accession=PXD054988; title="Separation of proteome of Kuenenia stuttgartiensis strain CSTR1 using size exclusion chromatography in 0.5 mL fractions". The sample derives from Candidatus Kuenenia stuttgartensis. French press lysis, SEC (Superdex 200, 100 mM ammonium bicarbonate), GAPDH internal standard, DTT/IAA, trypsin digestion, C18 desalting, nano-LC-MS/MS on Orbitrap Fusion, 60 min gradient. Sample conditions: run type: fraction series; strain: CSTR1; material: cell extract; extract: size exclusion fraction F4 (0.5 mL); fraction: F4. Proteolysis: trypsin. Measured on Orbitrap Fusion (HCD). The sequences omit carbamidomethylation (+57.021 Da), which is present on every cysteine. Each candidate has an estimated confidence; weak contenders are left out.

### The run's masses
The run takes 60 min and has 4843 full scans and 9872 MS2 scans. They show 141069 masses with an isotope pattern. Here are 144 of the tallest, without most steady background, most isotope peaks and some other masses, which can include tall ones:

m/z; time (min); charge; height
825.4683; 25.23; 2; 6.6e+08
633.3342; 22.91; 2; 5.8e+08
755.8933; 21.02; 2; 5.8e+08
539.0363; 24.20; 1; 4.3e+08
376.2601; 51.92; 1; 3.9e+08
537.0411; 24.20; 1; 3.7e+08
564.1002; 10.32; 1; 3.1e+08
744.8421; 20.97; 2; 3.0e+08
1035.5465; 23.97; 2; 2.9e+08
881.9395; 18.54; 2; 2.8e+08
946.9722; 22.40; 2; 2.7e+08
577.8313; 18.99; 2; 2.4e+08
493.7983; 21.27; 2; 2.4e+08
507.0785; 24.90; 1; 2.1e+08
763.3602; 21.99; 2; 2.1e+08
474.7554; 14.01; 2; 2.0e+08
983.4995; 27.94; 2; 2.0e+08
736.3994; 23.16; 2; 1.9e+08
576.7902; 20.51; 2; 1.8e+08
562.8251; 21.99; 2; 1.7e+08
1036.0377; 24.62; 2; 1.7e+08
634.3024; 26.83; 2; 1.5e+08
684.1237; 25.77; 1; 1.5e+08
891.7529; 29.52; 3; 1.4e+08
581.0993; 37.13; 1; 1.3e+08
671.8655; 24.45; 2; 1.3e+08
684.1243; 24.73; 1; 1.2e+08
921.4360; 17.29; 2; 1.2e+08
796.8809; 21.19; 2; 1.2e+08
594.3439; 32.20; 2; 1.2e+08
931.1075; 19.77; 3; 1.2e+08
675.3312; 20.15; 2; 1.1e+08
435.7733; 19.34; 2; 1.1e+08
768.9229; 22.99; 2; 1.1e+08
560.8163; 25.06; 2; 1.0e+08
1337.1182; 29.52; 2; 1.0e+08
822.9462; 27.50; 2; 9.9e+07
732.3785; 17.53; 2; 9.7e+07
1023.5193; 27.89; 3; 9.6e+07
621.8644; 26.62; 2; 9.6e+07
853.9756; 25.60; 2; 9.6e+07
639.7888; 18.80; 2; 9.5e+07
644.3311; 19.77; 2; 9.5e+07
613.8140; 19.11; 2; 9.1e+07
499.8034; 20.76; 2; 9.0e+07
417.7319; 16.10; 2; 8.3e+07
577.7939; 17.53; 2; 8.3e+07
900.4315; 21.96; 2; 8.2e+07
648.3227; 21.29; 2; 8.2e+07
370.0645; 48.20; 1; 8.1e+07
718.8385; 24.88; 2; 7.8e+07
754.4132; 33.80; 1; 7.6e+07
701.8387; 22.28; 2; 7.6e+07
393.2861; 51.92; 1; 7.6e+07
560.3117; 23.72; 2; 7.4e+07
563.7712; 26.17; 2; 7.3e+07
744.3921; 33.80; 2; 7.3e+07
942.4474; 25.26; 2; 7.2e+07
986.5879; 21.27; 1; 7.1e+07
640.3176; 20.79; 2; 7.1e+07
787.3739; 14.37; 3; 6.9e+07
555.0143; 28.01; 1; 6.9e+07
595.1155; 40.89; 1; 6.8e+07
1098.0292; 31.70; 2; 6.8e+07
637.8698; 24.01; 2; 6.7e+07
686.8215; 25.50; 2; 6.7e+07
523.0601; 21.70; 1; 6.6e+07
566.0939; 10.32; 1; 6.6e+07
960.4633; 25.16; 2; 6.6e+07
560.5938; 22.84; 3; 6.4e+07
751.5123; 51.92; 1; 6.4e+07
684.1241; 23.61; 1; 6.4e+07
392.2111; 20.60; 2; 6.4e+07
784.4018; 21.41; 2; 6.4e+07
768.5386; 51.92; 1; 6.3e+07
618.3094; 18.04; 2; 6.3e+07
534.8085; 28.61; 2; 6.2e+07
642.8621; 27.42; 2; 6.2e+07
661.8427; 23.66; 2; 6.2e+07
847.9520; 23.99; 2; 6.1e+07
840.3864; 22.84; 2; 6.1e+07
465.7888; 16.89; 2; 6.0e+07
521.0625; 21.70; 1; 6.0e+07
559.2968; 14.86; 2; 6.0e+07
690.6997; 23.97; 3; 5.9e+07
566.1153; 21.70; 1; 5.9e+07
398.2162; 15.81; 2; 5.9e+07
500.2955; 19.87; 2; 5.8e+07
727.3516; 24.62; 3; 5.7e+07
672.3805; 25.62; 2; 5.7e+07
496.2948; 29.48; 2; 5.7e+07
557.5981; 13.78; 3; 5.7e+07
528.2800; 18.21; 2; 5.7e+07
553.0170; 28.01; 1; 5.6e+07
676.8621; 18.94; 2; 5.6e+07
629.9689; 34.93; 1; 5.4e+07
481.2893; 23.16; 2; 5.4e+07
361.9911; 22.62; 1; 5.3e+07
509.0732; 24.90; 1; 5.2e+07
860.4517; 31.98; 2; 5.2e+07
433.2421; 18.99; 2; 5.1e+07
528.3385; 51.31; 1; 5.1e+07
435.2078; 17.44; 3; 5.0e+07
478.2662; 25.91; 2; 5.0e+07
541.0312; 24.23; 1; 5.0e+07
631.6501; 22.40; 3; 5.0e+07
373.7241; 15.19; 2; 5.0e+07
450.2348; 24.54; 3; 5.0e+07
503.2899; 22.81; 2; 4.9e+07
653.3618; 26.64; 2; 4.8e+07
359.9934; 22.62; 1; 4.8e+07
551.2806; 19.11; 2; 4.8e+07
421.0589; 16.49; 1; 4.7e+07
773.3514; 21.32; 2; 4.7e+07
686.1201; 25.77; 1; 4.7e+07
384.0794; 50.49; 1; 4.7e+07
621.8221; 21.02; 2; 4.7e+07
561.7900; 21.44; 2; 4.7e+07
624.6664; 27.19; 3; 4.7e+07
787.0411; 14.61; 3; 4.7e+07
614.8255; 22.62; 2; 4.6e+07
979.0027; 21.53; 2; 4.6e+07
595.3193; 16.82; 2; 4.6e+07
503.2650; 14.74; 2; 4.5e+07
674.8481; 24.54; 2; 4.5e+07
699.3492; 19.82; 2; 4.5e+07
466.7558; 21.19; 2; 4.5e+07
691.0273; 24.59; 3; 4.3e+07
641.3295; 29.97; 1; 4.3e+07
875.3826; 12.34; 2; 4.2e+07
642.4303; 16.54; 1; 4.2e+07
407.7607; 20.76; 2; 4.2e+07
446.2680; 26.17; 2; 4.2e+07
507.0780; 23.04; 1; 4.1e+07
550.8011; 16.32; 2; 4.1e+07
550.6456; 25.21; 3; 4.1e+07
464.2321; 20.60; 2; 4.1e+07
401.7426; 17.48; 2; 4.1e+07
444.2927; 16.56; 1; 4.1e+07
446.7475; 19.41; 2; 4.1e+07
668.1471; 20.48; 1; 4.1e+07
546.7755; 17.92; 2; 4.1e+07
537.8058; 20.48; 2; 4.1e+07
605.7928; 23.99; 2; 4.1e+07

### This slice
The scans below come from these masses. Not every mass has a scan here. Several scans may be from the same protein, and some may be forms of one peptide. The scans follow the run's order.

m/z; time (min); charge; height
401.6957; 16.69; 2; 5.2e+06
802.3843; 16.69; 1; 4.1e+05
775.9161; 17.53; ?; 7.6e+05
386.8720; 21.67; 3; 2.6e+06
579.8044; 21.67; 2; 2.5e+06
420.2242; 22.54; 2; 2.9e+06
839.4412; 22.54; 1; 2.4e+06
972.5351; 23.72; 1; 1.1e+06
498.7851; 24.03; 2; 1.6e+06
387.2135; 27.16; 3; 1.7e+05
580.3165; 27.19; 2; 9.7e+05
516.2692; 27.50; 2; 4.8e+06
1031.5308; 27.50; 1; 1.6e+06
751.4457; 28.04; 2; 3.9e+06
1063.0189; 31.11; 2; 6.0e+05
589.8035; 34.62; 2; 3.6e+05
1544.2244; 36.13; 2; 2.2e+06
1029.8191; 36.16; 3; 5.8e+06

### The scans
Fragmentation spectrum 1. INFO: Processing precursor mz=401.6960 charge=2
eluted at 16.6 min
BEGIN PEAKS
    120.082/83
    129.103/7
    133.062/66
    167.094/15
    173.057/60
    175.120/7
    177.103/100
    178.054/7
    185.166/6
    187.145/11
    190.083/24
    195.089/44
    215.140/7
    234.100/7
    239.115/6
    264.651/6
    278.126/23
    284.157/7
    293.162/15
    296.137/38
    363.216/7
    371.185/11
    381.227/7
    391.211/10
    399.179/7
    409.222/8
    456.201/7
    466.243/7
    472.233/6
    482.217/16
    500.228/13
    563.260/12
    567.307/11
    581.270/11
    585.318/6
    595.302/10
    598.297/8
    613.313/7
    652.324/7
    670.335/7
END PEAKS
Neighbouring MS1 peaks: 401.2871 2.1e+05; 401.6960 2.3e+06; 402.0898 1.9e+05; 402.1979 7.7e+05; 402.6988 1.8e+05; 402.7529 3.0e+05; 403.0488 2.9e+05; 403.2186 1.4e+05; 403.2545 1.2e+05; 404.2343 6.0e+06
Likeliest peptide: GFGHTIGN (99%)
Protein: DNA-directed RNA polymerase subunit alpha (rpoA, Q1Q168, Kuenenia stuttgartiensis)
Fragment annotation:
ion	m/z
a2	177.10
imm. F	120.08
y1	133.06
y2-17	173.06
int GH	195.09
int GHT	296.14
y2	190.08
int GHT-18	278.13
b5-18	482.22
int GH-28	167.09
b5	500.23
a4	371.19
y6-17	581.27
int TI-28	187.15
b6-18	595.30
y6	598.30
int GHTI	409.22
b7	670.34
b4	399.18
int TI	215.14
b7-18	652.32
b6	613.31
int HT	239.12
a5	472.23
a6	585.32

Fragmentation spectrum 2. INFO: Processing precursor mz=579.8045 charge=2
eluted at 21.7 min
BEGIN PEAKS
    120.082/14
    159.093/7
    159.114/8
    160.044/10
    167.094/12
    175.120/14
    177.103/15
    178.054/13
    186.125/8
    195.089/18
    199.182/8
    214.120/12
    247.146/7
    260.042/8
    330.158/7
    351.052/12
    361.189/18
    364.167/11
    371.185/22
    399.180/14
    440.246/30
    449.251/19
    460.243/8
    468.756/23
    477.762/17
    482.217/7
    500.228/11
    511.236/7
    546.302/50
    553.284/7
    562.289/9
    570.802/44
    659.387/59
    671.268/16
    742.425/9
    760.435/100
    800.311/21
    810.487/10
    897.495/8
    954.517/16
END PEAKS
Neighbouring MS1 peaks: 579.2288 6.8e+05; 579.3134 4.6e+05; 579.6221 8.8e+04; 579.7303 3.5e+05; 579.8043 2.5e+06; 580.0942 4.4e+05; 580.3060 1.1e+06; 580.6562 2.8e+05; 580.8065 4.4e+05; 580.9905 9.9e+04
Relative to scan 1, this peptide measures about 356.22 Da heavier. Recurring here: scan 1's b4 and b5. Moved by the same mass: that scan's y2 to 546.30 (y5 here), y6 to 954.52 (y9 here).
Likeliest peptide: GFGHTIGNSLR (99%)
Protein: DNA-directed RNA polymerase subunit alpha (rpoA, Q1Q168, Kuenenia stuttgartiensis)
Fragment annotation:
ion	m/z
y7	760.44
y6	659.39
y5	546.30
prec-18^2	570.80
y8-18^2	440.25
y9-18^2	468.76
a4	371.19
y8^2	449.25
int GH	195.09
y9^2	477.76
y9	954.52
a2	177.10
y1	175.12
imm. F	120.08
b4	399.18
int GH-28	167.09
b5	500.23
y7-18	742.43
y8	897.50
b5-18	482.22

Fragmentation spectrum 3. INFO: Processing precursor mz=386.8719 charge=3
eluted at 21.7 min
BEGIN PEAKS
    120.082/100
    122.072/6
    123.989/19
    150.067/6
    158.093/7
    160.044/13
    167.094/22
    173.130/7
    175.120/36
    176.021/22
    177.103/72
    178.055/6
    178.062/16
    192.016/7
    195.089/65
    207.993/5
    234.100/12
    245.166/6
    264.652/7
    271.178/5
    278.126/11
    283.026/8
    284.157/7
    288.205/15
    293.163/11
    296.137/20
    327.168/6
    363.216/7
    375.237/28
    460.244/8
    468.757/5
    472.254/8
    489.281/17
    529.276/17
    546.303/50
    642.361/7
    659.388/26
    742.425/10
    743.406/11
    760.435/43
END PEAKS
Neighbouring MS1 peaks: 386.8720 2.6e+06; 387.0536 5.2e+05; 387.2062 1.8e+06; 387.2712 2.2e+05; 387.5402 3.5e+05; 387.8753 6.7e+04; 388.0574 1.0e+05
The same neutral mass as scan 2, at another charge and at about the same time. The peaks in common include scan 2's y1, y5, y6 and y7.
Likeliest peptide: GFGHTIGNSLR (99%)
Protein: DNA-directed RNA polymerase subunit alpha (rpoA, Q1Q168, Kuenenia stuttgartiensis)
Fragment annotation:
ion	m/z
imm. F	120.08
a2	177.10
int GH	195.09
y5	546.30
y7	760.44
y1	175.12
y3	375.24
y6	659.39
int GH-28	167.09
int GHT	296.14
y4	489.28
y5-17	529.28
y2	288.21
y7-17	743.41
int GHT-18	278.13
y7-18	742.43
y4-17	472.25
y6-17	642.36
y1-17	158.09
y5-18^2	264.65
y9-18^2	468.76
y2-17	271.18

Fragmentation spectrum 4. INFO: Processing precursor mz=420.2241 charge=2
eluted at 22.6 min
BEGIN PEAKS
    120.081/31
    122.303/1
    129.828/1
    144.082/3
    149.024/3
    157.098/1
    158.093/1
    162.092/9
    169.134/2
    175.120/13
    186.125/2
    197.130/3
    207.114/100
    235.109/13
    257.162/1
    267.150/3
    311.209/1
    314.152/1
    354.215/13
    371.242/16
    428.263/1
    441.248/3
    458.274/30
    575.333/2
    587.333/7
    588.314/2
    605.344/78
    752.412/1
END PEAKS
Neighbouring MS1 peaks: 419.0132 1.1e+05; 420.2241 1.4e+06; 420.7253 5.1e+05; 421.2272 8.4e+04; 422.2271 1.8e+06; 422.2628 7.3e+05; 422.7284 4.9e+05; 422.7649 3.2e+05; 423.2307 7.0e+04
Likeliest peptide: SFFSPVR (99%)
Protein: DNA-directed RNA polymerase subunit alpha (rpoA, Q1Q168, Kuenenia stuttgartiensis)
Fragment annotation:
ion	m/z
a2	207.11
y5	605.34
imm. F	120.08
y4	458.27
y3	371.24
y1	175.12
b2	235.11
y3-17	354.22
y5-18	587.33
y4-17	441.25
int PV	197.13
int PV-28	169.13
y5-17	588.31
y2-17	257.16
y6	752.41
y1-17	158.09

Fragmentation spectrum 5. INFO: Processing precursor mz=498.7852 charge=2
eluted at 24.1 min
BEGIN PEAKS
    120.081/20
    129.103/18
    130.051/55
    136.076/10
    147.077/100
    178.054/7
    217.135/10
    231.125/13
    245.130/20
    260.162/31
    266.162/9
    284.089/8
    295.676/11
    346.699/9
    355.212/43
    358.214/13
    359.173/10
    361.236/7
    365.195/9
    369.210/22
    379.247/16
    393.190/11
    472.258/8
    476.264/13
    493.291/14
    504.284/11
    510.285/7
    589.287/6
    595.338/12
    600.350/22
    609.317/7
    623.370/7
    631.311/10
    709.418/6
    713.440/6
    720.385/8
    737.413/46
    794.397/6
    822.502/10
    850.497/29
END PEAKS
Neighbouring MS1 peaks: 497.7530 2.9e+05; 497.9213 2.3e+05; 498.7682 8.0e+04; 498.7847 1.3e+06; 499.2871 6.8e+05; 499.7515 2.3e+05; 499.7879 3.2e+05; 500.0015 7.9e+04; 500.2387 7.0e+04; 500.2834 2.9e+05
Likeliest peptide: KHLNPFIQ (99%)
Protein: DNA-directed RNA polymerase subunit alpha (rpoA, Q1Q168, Kuenenia stuttgartiensis)
Fragment annotation:
ion	m/z
y1	147.08
y1-17	130.05
b6	737.41
y2	260.16
b7	850.50
b6^2	369.21
int PF	245.13
imm. F	120.08
b3	379.25
b4	493.29
int PFI	358.21
b4-17	476.26
y4	504.28
b5^2	295.68
int NPF	359.17
int PF-28	217.14
a7	822.50
int HLN	365.20
b2	266.16
int LNPF	472.26
b6-17	720.39
b3-18	361.24
a6	709.42

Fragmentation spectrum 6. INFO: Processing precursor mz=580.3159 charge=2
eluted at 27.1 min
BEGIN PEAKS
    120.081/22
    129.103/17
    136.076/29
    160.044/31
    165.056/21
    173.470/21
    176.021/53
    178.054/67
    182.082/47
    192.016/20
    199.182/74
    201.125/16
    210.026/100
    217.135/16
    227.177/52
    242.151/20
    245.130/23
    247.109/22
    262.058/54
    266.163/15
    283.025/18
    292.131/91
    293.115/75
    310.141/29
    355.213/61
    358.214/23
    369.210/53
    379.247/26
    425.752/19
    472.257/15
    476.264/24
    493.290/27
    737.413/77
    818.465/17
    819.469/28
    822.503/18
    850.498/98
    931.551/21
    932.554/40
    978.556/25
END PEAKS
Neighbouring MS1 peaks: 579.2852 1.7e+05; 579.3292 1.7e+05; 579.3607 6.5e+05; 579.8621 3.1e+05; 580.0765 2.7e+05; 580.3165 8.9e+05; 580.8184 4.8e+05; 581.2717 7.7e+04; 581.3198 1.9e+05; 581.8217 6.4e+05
Relative to scan 5, the neutral mass is about 163.06 Da heavier. The peaks in common include scan 5's b2, b3, b4, b6, b6^2 and b7. Moved by the same mass: scan 5's y1 to 310.14 (y2 here).
Likeliest peptide: KHLNPFIQY (99%)
Protein: DNA-directed RNA polymerase subunit alpha (rpoA, Q1Q168, Kuenenia stuttgartiensis)
Fragment annotation:
ion	m/z
b7	850.50
y2-18	292.13
b6	737.41
y2-17	293.12
b6^2	369.21
y1	182.08
imm. Y	136.08
y2	310.14
b4	493.29
b3	379.25
b8	978.56
b4-17	476.26
int PFI	358.21
imm. F	120.08
b7^2	425.75
a7	822.50
int LNPF	472.26
b2	266.16

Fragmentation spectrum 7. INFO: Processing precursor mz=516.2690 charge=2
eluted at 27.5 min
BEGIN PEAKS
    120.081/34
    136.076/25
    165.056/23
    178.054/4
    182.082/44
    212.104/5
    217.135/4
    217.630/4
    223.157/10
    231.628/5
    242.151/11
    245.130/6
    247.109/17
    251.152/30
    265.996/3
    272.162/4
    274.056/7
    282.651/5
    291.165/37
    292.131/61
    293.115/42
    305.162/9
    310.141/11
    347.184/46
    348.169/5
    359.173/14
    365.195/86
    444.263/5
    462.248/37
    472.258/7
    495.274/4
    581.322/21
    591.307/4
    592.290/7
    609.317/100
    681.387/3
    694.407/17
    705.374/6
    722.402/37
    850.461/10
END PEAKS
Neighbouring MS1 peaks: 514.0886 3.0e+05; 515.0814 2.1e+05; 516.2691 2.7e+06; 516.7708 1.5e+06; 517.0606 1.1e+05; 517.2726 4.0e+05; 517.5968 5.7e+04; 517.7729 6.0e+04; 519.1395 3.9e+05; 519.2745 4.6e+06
Relative to scan 6, the neutral mass is about 128.09 Da lighter. Shared peaks include scan 6's y1 and y2. Shifted by that mass, divided by the ion's charge: that scan's b3 to 251.15 (b2 here), b4 to 365.20 (b3 here), b6 to 609.32 (b5 here), b6^2 to 305.16 (b5^2 here), b7 to 722.40 (b6 here).
Likeliest peptide: HLNPFIQY (99%)
Protein: DNA-directed RNA polymerase subunit alpha (rpoA, Q1Q168, Kuenenia stuttgartiensis)
Fragment annotation:
ion	m/z
b5	609.32
b3	365.20
y2-18	292.13
b3-18	347.18
y1	182.08
y2-17	293.12
b4	462.25
b6	722.40
imm. F	120.08
b2	251.15
imm. Y	136.08
a5	581.32
a6	694.41
int NPF	359.17
y2	310.14
int IQ	242.15
b7	850.46
a2	223.16
b5^2	305.16
b5-17	592.29
int LNPF	472.26
b6-17	705.37
int PF	245.13
int NP	212.10
b4^2	231.63
b3-17	348.17
int PF-28	217.14
b5-18	591.31

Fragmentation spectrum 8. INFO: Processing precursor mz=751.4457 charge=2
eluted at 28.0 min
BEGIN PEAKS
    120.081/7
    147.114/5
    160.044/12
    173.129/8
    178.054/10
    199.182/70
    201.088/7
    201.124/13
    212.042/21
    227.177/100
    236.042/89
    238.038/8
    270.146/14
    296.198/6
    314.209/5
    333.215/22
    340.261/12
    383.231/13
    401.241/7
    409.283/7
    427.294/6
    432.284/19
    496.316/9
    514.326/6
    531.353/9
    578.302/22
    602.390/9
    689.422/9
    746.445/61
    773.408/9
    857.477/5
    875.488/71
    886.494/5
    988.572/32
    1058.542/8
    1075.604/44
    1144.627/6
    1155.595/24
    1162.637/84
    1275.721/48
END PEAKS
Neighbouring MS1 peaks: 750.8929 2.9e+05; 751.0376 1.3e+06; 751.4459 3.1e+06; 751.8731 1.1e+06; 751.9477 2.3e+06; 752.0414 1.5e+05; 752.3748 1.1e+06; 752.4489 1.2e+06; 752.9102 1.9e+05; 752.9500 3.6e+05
Likeliest peptide: ILLSSLEGSAVVSVK (99%)
Protein: DNA-directed RNA polymerase subunit alpha (rpoA, Q1Q168, Kuenenia stuttgartiensis)
Fragment annotation:
ion	m/z
b2	227.18
y12	1162.64
y9	875.49
a2	199.18
y8	746.45
y13	1275.72
y11	1075.60
y10	988.57
y3	333.22
y4	432.28
int LS	201.12
b3	340.26
y7	689.42
b5-18	496.32
y5	531.35
y6	602.39
int LS-28	173.13
int LLSS	401.24
b4-18	409.28
int LLS-18	296.20
b5	514.33
b4	427.29
y12-18	1144.63
y9-18	857.48
int LLS	314.21
y1	147.11
Probable second peptide in the scan: EAFPGDIFNLHSR (2+), giving b2 201.09, y6 773.41, y7 886.49, y9 1058.54, y10 1155.60

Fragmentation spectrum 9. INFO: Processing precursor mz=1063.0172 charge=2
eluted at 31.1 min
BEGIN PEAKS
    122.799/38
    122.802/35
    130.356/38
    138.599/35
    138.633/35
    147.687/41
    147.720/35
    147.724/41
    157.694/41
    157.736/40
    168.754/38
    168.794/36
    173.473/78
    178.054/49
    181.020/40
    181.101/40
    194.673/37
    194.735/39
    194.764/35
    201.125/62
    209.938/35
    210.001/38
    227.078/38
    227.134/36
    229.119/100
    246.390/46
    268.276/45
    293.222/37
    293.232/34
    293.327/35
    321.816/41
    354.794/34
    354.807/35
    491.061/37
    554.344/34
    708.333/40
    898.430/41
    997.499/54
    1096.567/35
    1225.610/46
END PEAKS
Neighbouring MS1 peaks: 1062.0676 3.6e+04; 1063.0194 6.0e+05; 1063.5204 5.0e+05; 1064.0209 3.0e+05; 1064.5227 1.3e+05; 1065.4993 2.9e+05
Likeliest peptide: DIITDENVEVVNDDLHIAT (90%)
Protein: DNA-directed RNA polymerase subunit alpha (rpoA, Q1Q168, Kuenenia stuttgartiensis)
Fragment annotation:
ion	m/z
b2	229.12
a2	201.13
y9	997.50
y11	1225.61
y8	898.43
y10	1096.57

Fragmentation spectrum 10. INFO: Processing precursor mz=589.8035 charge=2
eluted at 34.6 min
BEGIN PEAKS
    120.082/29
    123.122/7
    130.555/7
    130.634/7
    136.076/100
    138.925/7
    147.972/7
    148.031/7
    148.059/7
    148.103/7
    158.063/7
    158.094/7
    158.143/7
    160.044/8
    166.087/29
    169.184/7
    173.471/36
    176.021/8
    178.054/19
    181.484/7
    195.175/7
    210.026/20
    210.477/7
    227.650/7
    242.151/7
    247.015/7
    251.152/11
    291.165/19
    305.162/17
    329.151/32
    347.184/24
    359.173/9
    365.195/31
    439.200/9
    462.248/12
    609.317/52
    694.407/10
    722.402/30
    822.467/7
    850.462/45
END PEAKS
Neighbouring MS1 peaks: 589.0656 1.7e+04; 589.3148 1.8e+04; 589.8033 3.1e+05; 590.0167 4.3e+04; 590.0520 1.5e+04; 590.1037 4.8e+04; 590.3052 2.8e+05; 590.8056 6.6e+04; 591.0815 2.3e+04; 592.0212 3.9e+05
Relative to scan 7, the neutral mass is about 147.07 Da heavier. Shared peaks include scan 7's b2, b3, b4, b5, b5^2, b6 and b7. Moved by the same mass: scan 7's y1 to 329.15 (y2 here).
Likeliest peptide: HLNPFIQYF (99%)
Protein: DNA-directed RNA polymerase subunit alpha (rpoA, Q1Q168, Kuenenia stuttgartiensis)
Fragment annotation:
ion	m/z
imm. Y	136.08
b5	609.32
b7	850.46
y2	329.15
b3	365.20
b6	722.40
imm. F	120.08
y1	166.09
b3-18	347.18
b5^2	305.16
b4	462.25
b2	251.15
a6	694.41
int NPF	359.17
y3-18	439.20
a7	822.47
int IQ	242.15

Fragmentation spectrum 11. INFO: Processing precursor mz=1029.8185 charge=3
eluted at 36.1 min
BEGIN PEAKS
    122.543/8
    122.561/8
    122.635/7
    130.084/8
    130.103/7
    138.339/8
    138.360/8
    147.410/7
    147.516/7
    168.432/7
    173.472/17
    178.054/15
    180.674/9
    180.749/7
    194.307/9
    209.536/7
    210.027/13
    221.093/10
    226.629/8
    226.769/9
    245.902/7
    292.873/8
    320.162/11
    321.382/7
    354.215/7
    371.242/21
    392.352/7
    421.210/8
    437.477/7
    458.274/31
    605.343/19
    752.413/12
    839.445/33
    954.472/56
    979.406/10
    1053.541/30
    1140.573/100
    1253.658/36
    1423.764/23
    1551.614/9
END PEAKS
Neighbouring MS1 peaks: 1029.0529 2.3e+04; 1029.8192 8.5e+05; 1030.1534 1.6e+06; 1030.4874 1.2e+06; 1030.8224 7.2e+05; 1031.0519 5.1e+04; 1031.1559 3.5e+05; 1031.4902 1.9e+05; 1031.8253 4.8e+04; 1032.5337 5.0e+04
Against scan 4, the neutral mass is about 2248.00 Da heavier. Shared peaks include that scan's y3, y4, y5 and y6.
Likeliest peptide: GYVTADENEAEDQEIGLISVDSFFSPVR (99%)
Protein: DNA-directed RNA polymerase subunit alpha (rpoA, Q1Q168, Kuenenia stuttgartiensis)
Fragment annotation:
ion	m/z
y10	1140.57
y8	954.47
y11	1253.66
y7	839.45
y4	458.27
y9	1053.54
y13	1423.76
y3	371.24
y5	605.34
y6	752.41
b3	320.16
b2	221.09
b9	979.41
b14	1551.61
b4	421.21
y3-17	354.22

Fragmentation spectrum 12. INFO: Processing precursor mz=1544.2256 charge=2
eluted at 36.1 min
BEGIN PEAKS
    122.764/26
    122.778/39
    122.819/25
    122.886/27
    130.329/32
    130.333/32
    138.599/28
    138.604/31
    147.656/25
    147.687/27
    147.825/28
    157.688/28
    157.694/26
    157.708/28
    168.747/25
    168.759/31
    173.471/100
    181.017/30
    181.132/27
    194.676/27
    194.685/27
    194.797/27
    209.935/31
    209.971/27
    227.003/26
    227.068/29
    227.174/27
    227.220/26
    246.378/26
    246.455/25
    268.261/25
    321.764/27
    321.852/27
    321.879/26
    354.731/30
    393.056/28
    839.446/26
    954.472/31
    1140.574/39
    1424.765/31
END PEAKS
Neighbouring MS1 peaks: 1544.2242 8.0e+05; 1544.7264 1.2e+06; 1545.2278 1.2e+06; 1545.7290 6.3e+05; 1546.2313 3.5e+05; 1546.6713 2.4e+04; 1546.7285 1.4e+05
Same neutral mass as scan 11, in a different charge state and at about the same time. The peaks in common include that scan's y7, y8 and y10.
Likeliest peptide: GYVTADENEAEDQEIGLISVDSFFSPVR (60%)
Protein: DNA-directed RNA polymerase subunit alpha (rpoA, Q1Q168, Kuenenia stuttgartiensis), if the peptide is right
Fragment annotation:
ion	m/z
y10	1140.57
y8	954.47
y7	839.45

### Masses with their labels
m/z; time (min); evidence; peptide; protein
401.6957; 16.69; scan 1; GFGHTIGN; rpoA
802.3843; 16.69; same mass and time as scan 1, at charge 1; GFGHTIGN; rpoA
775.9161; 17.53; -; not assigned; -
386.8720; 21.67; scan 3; GFGHTIGNSLR; rpoA
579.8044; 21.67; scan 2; GFGHTIGNSLR; rpoA
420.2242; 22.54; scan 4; SFFSPVR; rpoA
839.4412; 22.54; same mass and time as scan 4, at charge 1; SFFSPVR; rpoA
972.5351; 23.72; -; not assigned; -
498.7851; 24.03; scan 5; KHLNPFIQ; rpoA
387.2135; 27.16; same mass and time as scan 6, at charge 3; KHLNPFIQY; rpoA
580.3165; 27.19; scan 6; KHLNPFIQY; rpoA
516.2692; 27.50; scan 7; HLNPFIQY; rpoA
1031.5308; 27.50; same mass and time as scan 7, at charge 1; HLNPFIQY; rpoA
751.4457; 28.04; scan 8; ILLSSLEGSAVVSVK; rpoA
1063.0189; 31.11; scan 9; DIITDENVEVVNDDLHIAT; rpoA
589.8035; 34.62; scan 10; HLNPFIQYF; rpoA
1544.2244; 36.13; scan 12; GYVTADENEAEDQEIGLISVDSFFSPVR (uncertain); rpoA, if the peptide is right
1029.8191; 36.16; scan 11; GYVTADENEAEDQEIGLISVDSFFSPVR; rpoA

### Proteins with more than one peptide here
- Scans 1, 2, 3, 4, 5, 6, 7, 8, 9, 10 and 11: 10 peptides of DNA-directed RNA polymerase subunit alpha (rpoA, Q1Q168, Kuenenia stuttgartiensis). These scans cover residues 36-46, 48-62, 116-134, 152-179 and 224-233 of its 338 residues. Scan 12 may belong here too.